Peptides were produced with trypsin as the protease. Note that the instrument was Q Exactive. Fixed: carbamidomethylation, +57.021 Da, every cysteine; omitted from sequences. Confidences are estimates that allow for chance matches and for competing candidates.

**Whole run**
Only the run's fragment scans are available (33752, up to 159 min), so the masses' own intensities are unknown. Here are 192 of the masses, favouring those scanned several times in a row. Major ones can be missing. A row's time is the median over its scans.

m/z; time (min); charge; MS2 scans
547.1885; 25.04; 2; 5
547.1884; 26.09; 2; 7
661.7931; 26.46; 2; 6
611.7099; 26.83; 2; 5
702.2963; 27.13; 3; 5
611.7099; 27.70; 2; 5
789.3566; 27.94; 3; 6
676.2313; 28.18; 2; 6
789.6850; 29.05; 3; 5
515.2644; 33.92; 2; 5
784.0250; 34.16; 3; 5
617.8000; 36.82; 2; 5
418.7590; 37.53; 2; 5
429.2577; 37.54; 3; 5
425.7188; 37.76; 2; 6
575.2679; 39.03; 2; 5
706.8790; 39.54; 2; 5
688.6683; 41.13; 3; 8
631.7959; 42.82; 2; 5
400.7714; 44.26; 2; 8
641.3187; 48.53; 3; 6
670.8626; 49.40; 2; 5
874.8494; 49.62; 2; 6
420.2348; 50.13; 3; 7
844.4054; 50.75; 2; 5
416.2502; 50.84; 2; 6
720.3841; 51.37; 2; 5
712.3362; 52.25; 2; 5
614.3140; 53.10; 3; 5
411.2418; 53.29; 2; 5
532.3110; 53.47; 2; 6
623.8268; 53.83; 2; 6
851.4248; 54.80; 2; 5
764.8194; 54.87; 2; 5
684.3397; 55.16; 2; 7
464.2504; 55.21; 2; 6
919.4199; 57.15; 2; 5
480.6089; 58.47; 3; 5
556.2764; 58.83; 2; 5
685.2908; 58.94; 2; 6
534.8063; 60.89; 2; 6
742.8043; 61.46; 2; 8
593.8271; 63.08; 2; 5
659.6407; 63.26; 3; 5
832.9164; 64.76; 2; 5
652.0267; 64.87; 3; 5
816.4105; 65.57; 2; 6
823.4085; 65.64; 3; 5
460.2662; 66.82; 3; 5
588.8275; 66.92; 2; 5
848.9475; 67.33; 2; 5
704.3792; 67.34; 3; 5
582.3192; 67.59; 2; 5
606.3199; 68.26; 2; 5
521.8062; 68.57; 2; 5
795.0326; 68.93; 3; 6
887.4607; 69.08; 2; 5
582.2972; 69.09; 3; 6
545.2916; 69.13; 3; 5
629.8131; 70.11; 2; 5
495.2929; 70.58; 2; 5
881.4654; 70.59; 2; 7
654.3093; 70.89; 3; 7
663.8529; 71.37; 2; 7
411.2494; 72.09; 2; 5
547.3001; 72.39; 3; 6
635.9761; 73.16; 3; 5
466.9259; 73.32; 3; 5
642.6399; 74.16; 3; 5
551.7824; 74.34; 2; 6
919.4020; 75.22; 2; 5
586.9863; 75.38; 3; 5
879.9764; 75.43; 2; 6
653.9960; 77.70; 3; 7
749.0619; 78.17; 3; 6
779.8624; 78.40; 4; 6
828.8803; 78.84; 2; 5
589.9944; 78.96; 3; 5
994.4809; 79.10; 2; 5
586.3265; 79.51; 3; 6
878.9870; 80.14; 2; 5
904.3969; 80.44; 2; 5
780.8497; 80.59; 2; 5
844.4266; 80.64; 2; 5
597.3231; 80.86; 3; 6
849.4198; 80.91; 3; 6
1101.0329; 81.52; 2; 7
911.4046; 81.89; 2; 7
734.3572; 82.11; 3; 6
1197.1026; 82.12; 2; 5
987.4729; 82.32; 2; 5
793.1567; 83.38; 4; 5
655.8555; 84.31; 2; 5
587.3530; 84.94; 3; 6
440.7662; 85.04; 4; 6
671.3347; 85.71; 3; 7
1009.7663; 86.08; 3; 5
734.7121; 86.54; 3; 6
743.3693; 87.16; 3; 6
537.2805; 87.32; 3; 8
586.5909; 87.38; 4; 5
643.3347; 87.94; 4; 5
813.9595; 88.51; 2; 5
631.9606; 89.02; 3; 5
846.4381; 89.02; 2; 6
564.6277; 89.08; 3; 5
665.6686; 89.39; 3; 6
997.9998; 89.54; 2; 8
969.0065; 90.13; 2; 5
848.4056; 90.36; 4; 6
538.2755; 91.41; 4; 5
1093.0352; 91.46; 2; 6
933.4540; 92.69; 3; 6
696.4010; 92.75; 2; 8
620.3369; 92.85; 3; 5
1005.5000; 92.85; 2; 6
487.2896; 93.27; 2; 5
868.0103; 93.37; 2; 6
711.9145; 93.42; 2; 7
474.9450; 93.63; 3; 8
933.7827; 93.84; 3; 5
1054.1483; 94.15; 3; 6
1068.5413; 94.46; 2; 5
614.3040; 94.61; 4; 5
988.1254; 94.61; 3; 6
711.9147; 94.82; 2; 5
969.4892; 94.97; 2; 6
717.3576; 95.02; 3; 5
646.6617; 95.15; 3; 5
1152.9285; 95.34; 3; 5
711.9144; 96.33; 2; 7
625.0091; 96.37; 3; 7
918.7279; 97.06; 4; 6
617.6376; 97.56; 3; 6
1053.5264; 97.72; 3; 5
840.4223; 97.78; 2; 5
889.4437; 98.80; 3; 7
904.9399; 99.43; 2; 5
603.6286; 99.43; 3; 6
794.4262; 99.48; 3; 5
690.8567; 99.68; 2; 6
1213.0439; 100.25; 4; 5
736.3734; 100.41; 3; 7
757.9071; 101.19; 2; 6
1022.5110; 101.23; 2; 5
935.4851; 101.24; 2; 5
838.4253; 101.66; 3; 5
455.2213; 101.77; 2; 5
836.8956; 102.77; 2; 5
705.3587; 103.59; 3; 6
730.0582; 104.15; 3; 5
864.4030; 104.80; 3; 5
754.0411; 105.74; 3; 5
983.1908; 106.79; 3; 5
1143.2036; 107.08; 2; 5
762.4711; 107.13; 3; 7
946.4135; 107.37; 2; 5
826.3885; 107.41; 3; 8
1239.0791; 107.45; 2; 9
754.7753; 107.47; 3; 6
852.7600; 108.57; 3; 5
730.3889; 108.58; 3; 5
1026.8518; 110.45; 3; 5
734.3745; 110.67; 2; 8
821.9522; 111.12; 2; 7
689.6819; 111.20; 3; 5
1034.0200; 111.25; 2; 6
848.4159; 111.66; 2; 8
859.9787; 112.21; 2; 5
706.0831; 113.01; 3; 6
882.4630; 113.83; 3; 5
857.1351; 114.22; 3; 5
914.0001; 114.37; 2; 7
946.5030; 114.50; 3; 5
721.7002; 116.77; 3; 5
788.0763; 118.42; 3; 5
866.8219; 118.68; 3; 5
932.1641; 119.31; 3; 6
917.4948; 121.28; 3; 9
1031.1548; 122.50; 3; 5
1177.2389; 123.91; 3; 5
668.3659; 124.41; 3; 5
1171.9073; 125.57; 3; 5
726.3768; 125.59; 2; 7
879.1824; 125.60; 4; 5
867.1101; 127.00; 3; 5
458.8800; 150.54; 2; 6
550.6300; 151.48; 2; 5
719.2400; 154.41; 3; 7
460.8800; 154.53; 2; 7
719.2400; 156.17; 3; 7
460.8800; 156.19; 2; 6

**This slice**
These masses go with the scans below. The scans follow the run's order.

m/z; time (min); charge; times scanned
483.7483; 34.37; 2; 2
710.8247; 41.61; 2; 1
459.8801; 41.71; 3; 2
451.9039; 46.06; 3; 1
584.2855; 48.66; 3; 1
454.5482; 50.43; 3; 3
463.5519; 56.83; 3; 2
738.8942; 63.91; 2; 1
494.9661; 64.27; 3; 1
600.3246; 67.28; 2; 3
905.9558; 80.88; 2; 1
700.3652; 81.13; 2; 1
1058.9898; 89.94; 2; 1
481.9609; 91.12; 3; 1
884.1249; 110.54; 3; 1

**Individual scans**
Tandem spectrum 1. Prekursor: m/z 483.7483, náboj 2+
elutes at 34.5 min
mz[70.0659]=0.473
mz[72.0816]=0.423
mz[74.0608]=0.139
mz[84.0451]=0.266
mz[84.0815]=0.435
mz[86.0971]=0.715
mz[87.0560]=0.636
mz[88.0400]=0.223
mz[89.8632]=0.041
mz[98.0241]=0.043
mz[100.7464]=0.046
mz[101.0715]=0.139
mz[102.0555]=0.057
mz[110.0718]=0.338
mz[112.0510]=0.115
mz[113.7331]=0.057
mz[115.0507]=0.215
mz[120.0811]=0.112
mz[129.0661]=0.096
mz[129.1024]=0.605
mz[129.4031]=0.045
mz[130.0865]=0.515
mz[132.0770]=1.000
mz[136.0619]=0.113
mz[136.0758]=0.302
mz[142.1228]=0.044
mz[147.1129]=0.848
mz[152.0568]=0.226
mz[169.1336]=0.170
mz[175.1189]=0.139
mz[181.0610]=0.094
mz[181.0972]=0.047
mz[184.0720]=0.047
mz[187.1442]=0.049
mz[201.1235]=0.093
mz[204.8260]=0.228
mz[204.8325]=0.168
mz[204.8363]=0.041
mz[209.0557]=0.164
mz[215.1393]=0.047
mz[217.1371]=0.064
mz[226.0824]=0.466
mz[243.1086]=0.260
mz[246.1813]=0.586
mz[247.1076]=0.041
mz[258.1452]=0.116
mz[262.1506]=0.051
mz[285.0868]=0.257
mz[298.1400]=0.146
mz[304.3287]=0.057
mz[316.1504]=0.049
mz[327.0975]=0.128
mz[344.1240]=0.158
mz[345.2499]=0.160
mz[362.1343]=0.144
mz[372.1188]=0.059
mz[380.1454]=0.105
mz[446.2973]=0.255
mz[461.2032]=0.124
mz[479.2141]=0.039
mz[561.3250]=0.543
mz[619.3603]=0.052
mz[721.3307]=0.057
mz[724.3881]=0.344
Sequence: NQYDTVVK [0.99]
Ions assigned:
immonium V 72.0816
immonium T 74.0608
immonium Q-NH3 84.0451
immonium K-NH3 84.0815
a(1)+ 87.0560
immonium D 88.0400
immonium Q 101.0715
y(1)-H2O+ 129.1024
y(1)-NH3+ 130.0865
immonium Y 136.0758
y(1)+ 147.1129
y(4)-NH3++ 215.1393
b(2)-NH3+ 226.0824
b(2)+ 243.1086
y(2)+ 246.1813
internal DTV-H2O 298.1400
internal DTV 316.1504
y(3)+ 345.2499
internal YDT-H2O 362.1343
internal YDT 380.1454
y(4)+ 446.2973
internal YDTV 479.2141
y(5)+ 561.3250
y(6)+ 724.3881

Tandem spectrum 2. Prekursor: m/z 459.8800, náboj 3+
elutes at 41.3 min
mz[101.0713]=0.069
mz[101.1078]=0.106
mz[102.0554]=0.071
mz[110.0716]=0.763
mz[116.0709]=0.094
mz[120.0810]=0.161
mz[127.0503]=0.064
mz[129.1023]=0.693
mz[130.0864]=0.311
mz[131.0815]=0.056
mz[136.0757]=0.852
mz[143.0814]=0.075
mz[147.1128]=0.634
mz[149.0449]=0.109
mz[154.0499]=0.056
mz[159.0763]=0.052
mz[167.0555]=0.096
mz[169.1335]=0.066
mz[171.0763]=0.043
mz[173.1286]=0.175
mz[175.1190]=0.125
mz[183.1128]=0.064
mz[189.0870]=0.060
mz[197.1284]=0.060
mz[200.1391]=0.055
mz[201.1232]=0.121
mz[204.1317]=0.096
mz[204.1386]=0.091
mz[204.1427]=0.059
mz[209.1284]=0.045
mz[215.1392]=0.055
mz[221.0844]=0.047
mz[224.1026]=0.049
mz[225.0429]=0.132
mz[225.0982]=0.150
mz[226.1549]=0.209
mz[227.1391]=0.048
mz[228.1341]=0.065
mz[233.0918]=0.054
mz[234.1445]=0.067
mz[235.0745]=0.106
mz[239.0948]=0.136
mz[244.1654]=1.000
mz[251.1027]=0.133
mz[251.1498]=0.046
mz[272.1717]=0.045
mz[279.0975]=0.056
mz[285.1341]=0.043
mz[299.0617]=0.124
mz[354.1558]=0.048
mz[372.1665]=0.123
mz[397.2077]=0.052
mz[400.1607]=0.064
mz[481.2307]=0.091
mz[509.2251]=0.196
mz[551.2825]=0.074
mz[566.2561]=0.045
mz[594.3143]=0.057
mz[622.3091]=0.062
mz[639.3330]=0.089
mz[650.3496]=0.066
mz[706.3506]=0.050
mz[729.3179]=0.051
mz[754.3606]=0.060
Sequence: HSFHISM(ox)YDPK [0.99]
Ions assigned:
immonium K 101.1078
immonium H 110.0716
immonium F 120.0810
y(1)-H2O+ 129.1023
y(1)-NH3+ 130.0864
immonium Y 136.0757
y(1)+ 147.1128
internal IS-CO 173.1286
internal IS-H2O 183.1128
internal IS 201.1232
b(2)+ 225.0982
y(2)-H2O+ 226.1549
y(2)-NH3+ 227.1391
internal SM(ox) 235.0745
y(2)+ 244.1654
internal YD-CO 251.1027
internal HI 251.1498
internal YD 279.0975
internal FH 285.1341
b(3)-H2O+ 354.1558
b(3)+ 372.1665
a(4)+ 481.2307
b(4)+ 509.2251
a(5)+ 594.3143
b(5)+ 622.3091

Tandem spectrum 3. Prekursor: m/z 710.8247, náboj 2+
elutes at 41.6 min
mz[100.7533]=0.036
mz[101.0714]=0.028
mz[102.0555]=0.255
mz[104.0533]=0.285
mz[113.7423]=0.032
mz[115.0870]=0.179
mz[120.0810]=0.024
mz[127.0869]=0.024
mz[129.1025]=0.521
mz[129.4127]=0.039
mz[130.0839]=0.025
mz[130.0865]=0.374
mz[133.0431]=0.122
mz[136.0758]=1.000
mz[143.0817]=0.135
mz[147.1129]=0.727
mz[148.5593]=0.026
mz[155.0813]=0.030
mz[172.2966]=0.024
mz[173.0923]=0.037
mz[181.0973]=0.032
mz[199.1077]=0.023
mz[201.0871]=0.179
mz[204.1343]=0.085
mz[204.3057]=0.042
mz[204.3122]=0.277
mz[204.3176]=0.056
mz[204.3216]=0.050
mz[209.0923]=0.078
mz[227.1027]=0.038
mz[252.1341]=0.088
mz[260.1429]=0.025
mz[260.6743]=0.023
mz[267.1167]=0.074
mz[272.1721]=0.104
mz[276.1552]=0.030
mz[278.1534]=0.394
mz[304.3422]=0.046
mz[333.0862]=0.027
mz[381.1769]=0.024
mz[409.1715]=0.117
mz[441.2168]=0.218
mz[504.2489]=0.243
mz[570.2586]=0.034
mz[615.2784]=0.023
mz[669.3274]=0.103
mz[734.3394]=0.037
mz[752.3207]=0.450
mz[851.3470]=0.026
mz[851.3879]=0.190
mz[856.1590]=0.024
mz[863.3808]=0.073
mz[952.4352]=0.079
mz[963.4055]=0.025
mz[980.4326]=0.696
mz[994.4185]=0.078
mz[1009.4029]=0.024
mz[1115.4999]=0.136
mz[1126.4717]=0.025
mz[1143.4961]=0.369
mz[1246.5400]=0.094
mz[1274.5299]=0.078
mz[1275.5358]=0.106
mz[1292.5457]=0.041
Sequence: RYTSEDVEYMK [0.99]
Ions assigned:
immonium E 102.0555
immonium M 104.0533
y(1)-H2O+ 129.1025
y(1)-NH3+ 130.0865
immonium Y 136.0758
y(1)+ 147.1129
y(2)-H2O+ 260.1429
y(2)+ 278.1534
y(3)+ 441.2168
y(4)+ 570.2586
y(5)+ 669.3274
b(6)+ 752.3207
b(7)+ 851.3879
a(8)+ 952.4352
b(8)-NH3+ 963.4055
b(8)+ 980.4326
a(9)+ 1115.4999
b(9)-NH3+ 1126.4717
b(9)+ 1143.4961
y(10)-H2O+ 1246.5400
b(10)+ 1274.5299
b(10)+ isotope 1275.5358

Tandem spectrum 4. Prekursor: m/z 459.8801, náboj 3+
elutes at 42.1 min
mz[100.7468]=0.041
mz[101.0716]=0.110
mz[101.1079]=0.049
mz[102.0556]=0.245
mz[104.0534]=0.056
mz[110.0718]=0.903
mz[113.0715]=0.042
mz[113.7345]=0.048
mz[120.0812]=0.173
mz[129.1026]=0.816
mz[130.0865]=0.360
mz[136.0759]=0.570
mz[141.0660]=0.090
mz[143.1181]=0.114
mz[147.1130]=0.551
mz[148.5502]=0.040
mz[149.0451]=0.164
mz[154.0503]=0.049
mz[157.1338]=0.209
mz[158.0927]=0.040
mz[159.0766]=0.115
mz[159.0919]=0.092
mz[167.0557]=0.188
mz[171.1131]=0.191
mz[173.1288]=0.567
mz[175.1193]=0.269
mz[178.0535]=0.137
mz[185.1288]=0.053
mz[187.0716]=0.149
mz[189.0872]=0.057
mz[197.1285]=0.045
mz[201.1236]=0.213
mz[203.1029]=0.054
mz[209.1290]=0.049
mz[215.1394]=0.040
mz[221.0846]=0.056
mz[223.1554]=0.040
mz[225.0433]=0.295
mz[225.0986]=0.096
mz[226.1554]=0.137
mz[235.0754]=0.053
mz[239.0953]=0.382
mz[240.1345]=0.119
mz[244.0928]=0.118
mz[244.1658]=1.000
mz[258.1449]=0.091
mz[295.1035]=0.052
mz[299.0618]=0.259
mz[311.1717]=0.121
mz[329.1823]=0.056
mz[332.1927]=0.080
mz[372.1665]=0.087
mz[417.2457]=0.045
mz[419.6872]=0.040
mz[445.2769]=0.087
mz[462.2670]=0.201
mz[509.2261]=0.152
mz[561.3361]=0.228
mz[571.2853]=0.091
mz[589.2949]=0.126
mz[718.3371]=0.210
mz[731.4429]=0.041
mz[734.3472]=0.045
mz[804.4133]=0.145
Same precursor as scan 2. The peaks in common include that scan's b(2)+, b(3)+, b(4)+, y(1)+ and y(2)+.
Sequence: HSFHISM(ox)YDPK [0.98]
Ions assigned:
immonium K 101.1079
immonium M 104.0534
immonium H 110.0718
immonium F 120.0812
y(1)-H2O+ 129.1026
y(1)-NH3+ 130.0865
immonium Y 136.0759
y(1)+ 147.1130
b(2)+ 225.0986
y(2)-H2O+ 226.1554
y(2)+ 244.1658
b(3)+ 372.1665
b(7)-H2O++ 419.6872
b(4)+ 509.2261

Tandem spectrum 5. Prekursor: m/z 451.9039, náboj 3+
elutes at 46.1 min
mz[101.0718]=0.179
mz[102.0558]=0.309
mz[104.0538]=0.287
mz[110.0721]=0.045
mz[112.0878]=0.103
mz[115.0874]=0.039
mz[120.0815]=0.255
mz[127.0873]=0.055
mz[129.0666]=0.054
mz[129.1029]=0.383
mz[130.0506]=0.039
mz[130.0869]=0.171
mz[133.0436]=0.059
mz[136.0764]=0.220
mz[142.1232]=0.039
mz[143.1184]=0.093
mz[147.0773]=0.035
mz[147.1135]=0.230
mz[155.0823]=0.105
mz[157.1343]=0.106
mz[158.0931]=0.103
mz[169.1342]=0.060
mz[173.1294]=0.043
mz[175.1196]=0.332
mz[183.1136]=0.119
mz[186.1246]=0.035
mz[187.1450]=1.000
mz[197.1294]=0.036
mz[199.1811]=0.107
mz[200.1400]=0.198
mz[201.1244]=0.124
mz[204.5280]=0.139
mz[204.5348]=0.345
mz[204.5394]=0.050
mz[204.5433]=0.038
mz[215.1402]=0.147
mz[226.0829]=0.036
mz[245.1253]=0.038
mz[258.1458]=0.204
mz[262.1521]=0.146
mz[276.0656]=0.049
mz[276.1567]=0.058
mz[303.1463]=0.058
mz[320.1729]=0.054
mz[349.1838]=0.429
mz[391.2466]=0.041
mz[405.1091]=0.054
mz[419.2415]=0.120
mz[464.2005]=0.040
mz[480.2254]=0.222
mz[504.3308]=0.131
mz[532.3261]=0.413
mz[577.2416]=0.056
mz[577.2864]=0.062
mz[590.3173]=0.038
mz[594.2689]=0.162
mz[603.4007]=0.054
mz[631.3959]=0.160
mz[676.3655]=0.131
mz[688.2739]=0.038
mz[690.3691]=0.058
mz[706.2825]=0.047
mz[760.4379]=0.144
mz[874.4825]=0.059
Sequence: YRVIVENMSSR [0.99]
Ions assigned:
immonium E 102.0558
immonium M 104.0538
immonium R-NH3 112.0878
immonium Y 136.0764
y(1)-NH3+ 158.0931
y(1)+ 175.1196
y(2)-NH3+ 245.1253
y(2)+ 262.1521
b(2)-NH3+ 303.1463
b(2)+ 320.1729
y(3)+ 349.1838
a(3)+ 391.2466
b(3)+ 419.2415
y(4)+ 480.2254
a(4)+ 504.3308
b(4)+ 532.3261
y(5)-NH3+ 577.2416
y(5)+ 594.2689
a(5)+ 603.4007
b(5)+ 631.3959
y(6)-NH3+ 706.2825
b(6)+ 760.4379
b(7)+ 874.4825

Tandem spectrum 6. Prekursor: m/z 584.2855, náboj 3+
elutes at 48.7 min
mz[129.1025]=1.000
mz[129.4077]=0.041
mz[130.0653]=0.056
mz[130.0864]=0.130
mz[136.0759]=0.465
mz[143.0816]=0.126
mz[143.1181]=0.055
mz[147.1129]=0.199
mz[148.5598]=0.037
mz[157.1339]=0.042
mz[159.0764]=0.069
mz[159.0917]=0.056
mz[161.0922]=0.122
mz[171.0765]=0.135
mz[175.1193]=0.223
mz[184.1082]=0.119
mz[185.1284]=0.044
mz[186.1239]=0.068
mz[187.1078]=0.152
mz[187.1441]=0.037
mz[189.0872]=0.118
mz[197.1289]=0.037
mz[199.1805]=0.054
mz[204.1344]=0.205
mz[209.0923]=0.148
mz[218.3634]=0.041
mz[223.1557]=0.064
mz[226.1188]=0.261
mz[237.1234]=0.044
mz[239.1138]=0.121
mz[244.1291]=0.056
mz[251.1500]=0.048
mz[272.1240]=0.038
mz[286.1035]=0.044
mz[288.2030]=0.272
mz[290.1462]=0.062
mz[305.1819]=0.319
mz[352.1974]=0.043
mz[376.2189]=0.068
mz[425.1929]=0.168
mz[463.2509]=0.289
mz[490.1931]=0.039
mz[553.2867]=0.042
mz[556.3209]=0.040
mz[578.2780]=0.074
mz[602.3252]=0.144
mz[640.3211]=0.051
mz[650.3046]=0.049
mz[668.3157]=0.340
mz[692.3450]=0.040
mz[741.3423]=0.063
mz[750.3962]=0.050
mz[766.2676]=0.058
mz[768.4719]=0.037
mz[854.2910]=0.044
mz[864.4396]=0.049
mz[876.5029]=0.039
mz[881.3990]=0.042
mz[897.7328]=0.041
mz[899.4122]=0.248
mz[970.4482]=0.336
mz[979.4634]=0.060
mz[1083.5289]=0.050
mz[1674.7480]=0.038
Sequence: DKWTHIAGTYDSATGK [0.99]
Ions assigned:
y(1)-H2O+ 129.1025
y(1)-NH3+ 130.0864
immonium Y 136.0759
y(1)+ 147.1129
internal IA-CO 157.1339
internal GT 159.0764
immonium W 159.0917
internal IA 185.1284
y(2)-H2O+ 186.1239
y(2)-NH3+ 187.1078
y(2)+ 204.1344
internal HI-CO 223.1557
b(2)-H2O+ 226.1188
internal TH 239.1138
b(2)+ 244.1291
internal HI 251.1500
y(3)+ 305.1819
internal THI 352.1974
y(4)+ 376.2189
internal WTH 425.1929
y(5)+ 463.2509
internal KWTH 553.2867
y(6)+ 578.2780
a(5)+ 640.3211
b(5)-H2O+ 650.3046
b(5)+ 668.3157
y(7)+ 741.3423
y(9)-H2O+ 881.3990
y(9)+ 899.4122
y(10)+ 970.4482
y(11)+ 1083.5289

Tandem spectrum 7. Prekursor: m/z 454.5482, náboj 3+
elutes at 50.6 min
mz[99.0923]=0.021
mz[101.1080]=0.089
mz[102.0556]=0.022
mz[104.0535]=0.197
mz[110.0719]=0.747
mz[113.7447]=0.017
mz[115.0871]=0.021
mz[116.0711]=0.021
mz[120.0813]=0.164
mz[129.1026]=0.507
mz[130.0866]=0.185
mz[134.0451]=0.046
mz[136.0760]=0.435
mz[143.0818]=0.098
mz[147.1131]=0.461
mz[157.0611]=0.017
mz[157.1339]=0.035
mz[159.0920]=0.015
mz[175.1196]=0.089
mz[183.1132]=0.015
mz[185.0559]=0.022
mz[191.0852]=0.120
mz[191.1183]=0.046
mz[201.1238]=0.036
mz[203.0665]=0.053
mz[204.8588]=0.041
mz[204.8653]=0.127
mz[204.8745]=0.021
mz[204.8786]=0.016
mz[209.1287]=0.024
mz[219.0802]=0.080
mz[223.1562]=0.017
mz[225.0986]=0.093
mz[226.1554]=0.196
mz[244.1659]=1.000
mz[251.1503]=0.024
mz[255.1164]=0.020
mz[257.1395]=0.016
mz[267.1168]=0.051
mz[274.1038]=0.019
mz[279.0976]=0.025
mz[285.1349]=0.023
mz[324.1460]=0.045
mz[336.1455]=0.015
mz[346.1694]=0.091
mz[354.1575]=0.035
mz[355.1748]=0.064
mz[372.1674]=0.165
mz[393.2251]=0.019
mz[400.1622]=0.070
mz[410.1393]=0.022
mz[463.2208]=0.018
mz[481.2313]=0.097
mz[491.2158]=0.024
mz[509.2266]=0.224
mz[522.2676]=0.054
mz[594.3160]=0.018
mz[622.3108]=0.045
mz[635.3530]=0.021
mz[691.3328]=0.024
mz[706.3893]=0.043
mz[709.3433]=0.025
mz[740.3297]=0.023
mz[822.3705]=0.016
Against scan 2, this peptide measures about 16.00 Da lighter. Shared peaks include scan 2's b(2)+, b(3)+, b(4)+, b(5)+, y(1)+ and y(2)+.
Sequence: HSFHISMYDPK [0.99]
Ions assigned:
immonium K 101.1080
immonium M 104.0535
immonium H 110.0719
immonium F 120.0813
y(1)-H2O+ 129.1026
y(1)-NH3+ 130.0866
immonium Y 136.0760
y(1)+ 147.1131
internal IS-H2O 183.1132
internal SM-CO 191.0852
internal IS 201.1238
internal SM 219.0802
internal HI-CO 223.1562
b(2)+ 225.0986
y(2)-H2O+ 226.1554
y(2)+ 244.1659
internal HI 251.1503
b(4)++ 255.1164
internal FH-CO 257.1395
internal YD 279.0976
internal FH 285.1349
b(6)-H2O++ 346.1694
b(3)-H2O+ 354.1575
b(6)++ 355.1748
b(3)+ 372.1674
internal MYD 410.1393
a(4)+ 481.2313
b(4)-H2O+ 491.2158
b(4)+ 509.2266
a(5)+ 594.3160
b(5)+ 622.3108
b(6)-H2O+ 691.3328
b(6)+ 709.3433
y(6)+ 740.3297
b(7)-H2O+ 822.3705

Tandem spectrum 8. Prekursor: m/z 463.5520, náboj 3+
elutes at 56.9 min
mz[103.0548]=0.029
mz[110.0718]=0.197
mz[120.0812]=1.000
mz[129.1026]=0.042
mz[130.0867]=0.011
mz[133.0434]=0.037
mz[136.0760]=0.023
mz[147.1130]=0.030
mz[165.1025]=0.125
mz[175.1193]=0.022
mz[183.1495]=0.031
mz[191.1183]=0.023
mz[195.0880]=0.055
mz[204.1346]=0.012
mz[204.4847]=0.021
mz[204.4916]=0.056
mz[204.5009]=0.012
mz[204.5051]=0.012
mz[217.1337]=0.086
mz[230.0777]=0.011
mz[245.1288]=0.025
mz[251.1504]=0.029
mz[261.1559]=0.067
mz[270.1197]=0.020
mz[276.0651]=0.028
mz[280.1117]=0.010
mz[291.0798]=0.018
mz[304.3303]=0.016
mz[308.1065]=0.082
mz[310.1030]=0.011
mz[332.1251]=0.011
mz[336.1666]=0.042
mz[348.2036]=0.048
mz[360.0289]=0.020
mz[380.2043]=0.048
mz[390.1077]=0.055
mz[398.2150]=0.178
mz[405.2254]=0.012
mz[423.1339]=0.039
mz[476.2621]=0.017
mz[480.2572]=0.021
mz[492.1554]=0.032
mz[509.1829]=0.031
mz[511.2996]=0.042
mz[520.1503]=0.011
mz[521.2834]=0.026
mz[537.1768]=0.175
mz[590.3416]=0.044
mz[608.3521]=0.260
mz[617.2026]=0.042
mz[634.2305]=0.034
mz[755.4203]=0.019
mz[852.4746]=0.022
Sequence: FCDNPFPLHGGK [0.99]
Ions assigned:
immonium H 110.0718
immonium F 120.0812
y(1)-H2O+ 129.1026
y(1)-NH3+ 130.0867
immonium C(cam) 133.0434
y(1)+ 147.1130
internal HG 195.0880
y(2)+ 204.1346
internal PF-CO 217.1337
internal DN 230.0777
internal PF 245.1288
internal LH 251.1504
y(3)+ 261.1559
internal CD 276.0651
a(2)+ 280.1117
b(2)+ 308.1065
internal PLH 348.2036
y(4)-H2O+ 380.2043
internal CDN 390.1077
y(4)+ 398.2150
internal PLHG 405.2254
b(3)+ 423.1339
a(4)+ 509.1829
y(5)+ 511.2996
b(4)-NH3+ 520.1503
b(4)+ 537.1768
y(6)+ 608.3521
b(5)-NH3+ 617.2026
b(5)+ 634.2305
y(7)+ 755.4203
y(8)+ 852.4746

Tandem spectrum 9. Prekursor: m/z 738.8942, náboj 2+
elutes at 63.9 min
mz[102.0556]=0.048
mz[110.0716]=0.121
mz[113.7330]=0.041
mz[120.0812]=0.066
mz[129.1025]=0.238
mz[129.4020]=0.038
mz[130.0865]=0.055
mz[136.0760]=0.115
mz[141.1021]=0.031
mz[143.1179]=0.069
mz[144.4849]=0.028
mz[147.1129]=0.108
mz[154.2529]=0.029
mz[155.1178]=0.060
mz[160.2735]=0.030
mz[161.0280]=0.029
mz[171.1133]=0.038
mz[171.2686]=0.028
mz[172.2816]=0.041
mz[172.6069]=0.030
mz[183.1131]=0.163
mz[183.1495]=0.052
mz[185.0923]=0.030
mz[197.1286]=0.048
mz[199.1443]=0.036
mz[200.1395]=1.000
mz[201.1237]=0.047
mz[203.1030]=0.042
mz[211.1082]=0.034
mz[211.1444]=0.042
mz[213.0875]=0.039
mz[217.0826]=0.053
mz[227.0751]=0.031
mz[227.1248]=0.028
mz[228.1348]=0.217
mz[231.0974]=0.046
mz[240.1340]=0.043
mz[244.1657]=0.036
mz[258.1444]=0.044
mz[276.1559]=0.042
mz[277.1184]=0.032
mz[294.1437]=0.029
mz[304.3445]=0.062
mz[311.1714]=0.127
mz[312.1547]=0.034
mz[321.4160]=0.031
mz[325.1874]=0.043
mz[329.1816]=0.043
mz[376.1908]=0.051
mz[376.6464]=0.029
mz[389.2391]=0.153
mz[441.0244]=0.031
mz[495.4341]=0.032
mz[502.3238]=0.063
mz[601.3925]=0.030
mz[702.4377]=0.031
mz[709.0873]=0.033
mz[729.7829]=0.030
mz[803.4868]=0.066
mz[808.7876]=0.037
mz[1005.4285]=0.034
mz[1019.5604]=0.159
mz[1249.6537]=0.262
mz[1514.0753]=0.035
Sequence: NLTESETTVLLEK [0.99]
Ions assigned:
immonium E 102.0556
y(1)-H2O+ 129.1025
y(1)-NH3+ 130.0865
y(1)+ 147.1129
internal TV-H2O 183.1131
internal TT-H2O 185.0923
a(2)+ 200.1395
internal TV 201.1237
internal TT 203.1030
b(2)-NH3+ 211.1082
internal TE-H2O 213.0875
internal ES 217.0826
b(2)+ 228.1348
internal TE 231.0974
y(2)-H2O+ 258.1444
y(2)+ 276.1559
b(3)-H2O+ 311.1714
b(3)-NH3+ 312.1547
b(3)+ 329.1816
y(3)+ 389.2391
y(4)+ 502.3238
y(5)+ 601.3925
y(6)+ 702.4377
y(7)+ 803.4868
y(9)+ 1019.5604
y(11)+ 1249.6537

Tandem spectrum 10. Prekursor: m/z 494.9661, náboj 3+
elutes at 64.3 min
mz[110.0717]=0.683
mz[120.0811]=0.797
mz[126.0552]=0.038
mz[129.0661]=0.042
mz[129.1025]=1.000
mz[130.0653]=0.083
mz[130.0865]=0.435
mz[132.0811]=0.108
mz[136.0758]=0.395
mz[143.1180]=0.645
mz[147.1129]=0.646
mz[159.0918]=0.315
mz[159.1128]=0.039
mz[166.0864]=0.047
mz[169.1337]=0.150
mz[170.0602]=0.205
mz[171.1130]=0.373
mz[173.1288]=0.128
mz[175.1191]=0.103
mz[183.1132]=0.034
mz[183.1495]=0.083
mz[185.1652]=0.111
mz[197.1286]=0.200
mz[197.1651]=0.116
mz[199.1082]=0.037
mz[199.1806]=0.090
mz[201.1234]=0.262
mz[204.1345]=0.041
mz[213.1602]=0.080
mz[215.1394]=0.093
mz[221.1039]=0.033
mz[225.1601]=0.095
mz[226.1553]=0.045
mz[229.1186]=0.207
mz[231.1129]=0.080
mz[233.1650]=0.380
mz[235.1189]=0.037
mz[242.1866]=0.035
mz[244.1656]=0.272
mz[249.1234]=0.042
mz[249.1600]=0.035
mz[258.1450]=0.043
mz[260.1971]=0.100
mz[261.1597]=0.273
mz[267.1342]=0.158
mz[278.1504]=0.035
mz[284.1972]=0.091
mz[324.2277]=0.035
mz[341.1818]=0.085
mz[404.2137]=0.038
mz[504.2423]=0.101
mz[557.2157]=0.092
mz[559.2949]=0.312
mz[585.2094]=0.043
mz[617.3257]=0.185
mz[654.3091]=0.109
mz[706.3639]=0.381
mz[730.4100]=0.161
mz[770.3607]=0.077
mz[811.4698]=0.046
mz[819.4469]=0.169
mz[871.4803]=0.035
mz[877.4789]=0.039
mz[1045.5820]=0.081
Sequence: KLVPPHYQFLLK [0.90]
Ions assigned:
immonium H 110.0717
immonium F 120.0811
y(1)-H2O+ 129.1025
y(1)-NH3+ 130.0865
immonium Y 136.0758
y(1)+ 147.1129
b(2)-NH3+ 225.1601
b(2)+ 242.1866
y(2)+ 260.1971
b(3)-NH3+ 324.2277
internal PPHYQF 770.3607
y(6)+ 811.4698
y(8)+ 1045.5820

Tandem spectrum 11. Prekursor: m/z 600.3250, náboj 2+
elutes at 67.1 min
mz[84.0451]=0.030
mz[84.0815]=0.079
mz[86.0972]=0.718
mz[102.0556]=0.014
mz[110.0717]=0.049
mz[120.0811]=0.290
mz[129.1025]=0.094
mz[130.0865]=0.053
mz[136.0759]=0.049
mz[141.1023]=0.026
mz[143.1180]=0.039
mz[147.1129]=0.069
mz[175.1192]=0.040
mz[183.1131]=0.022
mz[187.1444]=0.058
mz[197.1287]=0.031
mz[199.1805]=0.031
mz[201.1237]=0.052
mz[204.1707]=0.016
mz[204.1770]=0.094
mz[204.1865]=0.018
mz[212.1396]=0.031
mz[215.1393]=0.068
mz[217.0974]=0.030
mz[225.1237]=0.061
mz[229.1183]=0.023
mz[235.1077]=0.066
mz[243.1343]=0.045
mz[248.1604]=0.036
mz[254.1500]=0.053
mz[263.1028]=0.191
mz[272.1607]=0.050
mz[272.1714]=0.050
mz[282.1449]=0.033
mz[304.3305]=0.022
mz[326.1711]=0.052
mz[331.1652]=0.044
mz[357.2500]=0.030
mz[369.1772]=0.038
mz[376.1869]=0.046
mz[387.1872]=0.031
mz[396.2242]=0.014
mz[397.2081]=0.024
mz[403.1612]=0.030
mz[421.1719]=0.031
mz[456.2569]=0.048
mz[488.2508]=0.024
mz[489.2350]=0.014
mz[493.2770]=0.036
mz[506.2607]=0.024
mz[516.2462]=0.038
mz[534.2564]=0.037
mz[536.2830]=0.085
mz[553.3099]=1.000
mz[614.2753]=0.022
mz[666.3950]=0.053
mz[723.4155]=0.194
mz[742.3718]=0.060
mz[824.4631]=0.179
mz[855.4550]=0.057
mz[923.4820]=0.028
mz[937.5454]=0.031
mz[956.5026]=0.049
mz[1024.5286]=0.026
Sequence: FDLTGIPP(ox)APR [0.70]
Ions assigned:
immonium L/I 86.0972
immonium F 120.0811
y(1)+ 175.1192
internal LT-CO 187.1444
internal LT-H2O 197.1287
internal DL-CO 201.1237
internal LT 215.1393
internal DL 229.1183
a(2)+ 235.1077
internal LTG-H2O 254.1500
b(2)+ 263.1028
internal LTG 272.1607
y(2)+ 272.1714
internal PP(ox)A 282.1449
b(3)+ 376.1869
internal DLTG 387.1872
y(4)+ 456.2569
a(5)+ 506.2607
b(5)-H2O+ 516.2462
b(5)+ 534.2564
y(5)-NH3+ 536.2830
y(5)+ 553.3099
y(6)+ 666.3950
y(7)+ 723.4155
y(8)+ 824.4631
y(9)+ 937.5454

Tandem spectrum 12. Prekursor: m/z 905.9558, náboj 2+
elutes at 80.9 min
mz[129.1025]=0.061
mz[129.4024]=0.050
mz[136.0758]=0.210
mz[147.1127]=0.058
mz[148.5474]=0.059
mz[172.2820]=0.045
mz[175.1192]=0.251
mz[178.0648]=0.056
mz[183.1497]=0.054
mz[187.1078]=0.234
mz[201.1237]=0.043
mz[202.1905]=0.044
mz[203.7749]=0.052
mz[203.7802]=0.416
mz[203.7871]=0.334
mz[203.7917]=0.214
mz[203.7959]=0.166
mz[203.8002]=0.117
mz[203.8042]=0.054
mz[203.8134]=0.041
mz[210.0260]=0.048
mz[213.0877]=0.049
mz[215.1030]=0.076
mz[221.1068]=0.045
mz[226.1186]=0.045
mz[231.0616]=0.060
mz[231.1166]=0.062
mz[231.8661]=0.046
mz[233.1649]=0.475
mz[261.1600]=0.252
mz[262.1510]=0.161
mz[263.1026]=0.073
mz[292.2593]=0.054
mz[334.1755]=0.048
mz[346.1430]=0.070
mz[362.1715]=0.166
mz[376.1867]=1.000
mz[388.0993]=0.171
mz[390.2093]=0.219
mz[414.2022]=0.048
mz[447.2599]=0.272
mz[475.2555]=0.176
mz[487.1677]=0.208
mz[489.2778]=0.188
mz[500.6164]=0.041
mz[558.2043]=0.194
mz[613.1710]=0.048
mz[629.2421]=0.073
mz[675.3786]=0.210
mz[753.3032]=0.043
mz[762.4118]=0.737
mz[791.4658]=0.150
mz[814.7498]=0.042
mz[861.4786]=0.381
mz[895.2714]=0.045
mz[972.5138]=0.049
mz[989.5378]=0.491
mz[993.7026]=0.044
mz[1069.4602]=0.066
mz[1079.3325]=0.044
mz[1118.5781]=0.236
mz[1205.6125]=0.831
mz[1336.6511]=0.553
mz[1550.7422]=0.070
Sequence: LFDVMSEQVSSVVQSR [0.99]
Ions assigned:
y(1)+ 175.1192
internal VS 187.1078
internal DV 215.1030
internal VM 231.1166
a(2)+ 233.1649
b(2)+ 261.1600
y(2)+ 262.1510
internal FD 263.1026
internal DVM 346.1430
internal FDV 362.1715
b(3)+ 376.1867
y(3)+ 390.2093
a(4)+ 447.2599
b(4)+ 475.2555
y(4)+ 489.2778
y(6)+ 675.3786
y(7)+ 762.4118
y(8)+ 861.4786
y(9)-NH3+ 972.5138
y(9)+ 989.5378
y(10)+ 1118.5781
y(11)+ 1205.6125
y(12)+ 1336.6511
y(14)+ 1550.7422

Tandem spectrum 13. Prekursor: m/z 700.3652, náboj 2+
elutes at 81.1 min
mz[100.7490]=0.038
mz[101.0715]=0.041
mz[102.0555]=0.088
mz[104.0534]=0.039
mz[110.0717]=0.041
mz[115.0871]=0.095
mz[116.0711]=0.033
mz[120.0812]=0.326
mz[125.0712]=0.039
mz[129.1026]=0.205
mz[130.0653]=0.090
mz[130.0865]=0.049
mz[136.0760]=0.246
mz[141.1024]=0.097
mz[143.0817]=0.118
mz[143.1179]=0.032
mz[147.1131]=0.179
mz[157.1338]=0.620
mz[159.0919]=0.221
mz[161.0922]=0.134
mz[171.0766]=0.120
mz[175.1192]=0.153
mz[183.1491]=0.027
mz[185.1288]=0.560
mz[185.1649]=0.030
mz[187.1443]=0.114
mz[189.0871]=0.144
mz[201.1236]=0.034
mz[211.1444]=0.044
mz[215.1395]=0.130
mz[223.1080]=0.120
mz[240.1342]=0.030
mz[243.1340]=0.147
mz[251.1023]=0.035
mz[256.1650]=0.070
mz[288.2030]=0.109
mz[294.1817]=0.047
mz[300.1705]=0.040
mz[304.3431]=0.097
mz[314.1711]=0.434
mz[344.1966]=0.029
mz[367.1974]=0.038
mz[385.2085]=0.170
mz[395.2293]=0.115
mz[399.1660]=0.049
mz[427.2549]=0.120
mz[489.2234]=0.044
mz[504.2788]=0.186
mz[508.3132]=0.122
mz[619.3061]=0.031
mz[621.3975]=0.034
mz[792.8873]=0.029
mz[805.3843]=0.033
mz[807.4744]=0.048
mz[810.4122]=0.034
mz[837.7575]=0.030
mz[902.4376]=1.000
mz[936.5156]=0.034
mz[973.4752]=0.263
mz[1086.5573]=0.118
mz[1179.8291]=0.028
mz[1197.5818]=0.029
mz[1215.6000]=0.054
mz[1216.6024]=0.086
Sequence: AIELAPWDSELR [0.99]
Ions assigned:
immonium E 102.0555
a(2)+ 157.1338
immonium W 159.0919
y(1)+ 175.1192
b(2)+ 185.1288
internal IE-CO 215.1395
internal IE 243.1340
y(2)+ 288.2030
b(3)+ 314.1711
internal PWD 399.1660
b(4)+ 427.2549
y(4)+ 504.2788
y(5)+ 619.3061
y(6)+ 805.3843
y(7)+ 902.4376
y(8)+ 973.4752
y(9)+ 1086.5573
y(10)-H2O+ 1197.5818
y(10)+ 1215.6000

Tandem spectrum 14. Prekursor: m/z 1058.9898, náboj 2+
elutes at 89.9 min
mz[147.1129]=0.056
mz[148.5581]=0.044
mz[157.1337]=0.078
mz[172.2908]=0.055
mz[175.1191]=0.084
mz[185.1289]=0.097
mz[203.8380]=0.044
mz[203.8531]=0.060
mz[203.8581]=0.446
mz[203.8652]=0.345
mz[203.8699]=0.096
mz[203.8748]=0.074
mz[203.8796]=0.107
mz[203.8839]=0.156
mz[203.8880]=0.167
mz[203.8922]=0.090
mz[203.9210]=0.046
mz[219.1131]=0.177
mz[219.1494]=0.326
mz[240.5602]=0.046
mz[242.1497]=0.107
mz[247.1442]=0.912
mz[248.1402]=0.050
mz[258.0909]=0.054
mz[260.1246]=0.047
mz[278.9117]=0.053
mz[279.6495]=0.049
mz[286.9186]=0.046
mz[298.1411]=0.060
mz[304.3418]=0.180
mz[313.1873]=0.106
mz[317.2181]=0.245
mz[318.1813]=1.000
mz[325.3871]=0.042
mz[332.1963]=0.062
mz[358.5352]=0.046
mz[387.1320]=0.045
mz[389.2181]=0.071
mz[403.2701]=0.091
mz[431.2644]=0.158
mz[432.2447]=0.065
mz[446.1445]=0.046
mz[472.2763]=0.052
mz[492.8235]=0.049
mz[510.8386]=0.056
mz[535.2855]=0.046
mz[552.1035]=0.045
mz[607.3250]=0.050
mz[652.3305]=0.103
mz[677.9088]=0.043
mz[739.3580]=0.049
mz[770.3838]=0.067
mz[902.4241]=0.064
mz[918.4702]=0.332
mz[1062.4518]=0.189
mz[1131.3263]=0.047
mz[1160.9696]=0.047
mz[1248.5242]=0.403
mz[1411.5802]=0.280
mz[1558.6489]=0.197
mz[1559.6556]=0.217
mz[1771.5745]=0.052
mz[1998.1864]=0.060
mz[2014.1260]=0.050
Sequence: VFALQFYGECYSGYN(deam)GLK [0.99]
Ions assigned:
y(1)+ 147.1129
internal AL-CO 157.1337
internal AL 185.1289
internal FA 219.1131
a(2)+ 219.1494
internal LQ 242.1497
b(2)+ 247.1442
internal ALQ 313.1873
y(3)+ 317.2181
b(3)+ 318.1813
internal FAL 332.1963
internal LQF 389.2181
a(4)+ 403.2701
b(4)+ 431.2644
y(4)+ 432.2447
y(6)+ 652.3305
y(7)+ 739.3580
y(8)+ 902.4241
y(9)+ 1062.4518
y(11)+ 1248.5242
y(12)+ 1411.5802
y(13)+ 1558.6489
y(13)+ isotope 1559.6556

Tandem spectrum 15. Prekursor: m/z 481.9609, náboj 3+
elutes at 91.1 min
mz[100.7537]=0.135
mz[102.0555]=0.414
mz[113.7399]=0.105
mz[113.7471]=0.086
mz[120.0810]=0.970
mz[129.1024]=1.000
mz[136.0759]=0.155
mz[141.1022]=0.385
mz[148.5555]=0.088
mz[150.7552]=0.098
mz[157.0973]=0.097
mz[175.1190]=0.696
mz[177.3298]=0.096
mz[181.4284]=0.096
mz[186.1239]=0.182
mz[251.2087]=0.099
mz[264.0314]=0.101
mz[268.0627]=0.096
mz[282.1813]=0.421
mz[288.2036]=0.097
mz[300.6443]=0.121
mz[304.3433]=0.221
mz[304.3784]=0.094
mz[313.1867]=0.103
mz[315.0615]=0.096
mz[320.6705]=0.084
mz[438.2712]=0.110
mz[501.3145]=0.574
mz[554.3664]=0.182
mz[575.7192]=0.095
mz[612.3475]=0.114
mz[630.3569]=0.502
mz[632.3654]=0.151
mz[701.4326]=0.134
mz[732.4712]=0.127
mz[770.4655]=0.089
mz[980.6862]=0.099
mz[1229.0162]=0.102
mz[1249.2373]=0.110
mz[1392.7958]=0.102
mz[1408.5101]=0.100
Sequence: unknown

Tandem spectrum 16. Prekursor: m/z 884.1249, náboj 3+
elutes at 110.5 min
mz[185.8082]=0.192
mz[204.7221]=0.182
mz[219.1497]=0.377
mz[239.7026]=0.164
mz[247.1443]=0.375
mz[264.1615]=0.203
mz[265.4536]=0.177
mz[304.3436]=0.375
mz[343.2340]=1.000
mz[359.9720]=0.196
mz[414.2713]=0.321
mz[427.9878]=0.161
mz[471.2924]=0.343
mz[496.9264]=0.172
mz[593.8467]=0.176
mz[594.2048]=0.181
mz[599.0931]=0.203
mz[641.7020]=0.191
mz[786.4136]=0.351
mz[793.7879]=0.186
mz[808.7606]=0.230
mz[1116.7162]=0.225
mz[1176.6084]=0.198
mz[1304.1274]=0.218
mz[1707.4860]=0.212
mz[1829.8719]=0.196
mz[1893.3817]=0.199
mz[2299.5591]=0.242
Sequence: VFAPTFVQGTEGQLFEIWEGAPVK [0.60]
Ions assigned:
a(2)+ 219.1497
b(2)+ 247.1443
y(3)+ 343.2340
y(4)+ 414.2713
y(5)+ 471.2924
y(7)+ 786.4136

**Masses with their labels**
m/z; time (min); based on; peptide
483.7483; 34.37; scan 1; NQYDTVVK
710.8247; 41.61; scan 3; RYTSEDVEYMK
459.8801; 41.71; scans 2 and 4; HSFHISM(ox)YDPK
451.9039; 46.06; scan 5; YRVIVENMSSR
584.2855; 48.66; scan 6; DKWTHIAGTYDSATGK
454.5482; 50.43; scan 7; HSFHISMYDPK
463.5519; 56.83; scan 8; FCDNPFPLHGGK
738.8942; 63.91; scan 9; NLTESETTVLLEK
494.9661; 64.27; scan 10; KLVPPHYQFLLK
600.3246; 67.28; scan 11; FDLTGIPP(ox)APR (uncertain)
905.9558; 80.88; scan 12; LFDVMSEQVSSVVQSR
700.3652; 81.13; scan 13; AIELAPWDSELR
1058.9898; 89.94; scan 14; VFALQFYGECYSGYN(deam)GLK
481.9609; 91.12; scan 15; not assigned
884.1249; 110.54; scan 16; VFAPTFVQGTEGQLFEIWEGAPVK (uncertain)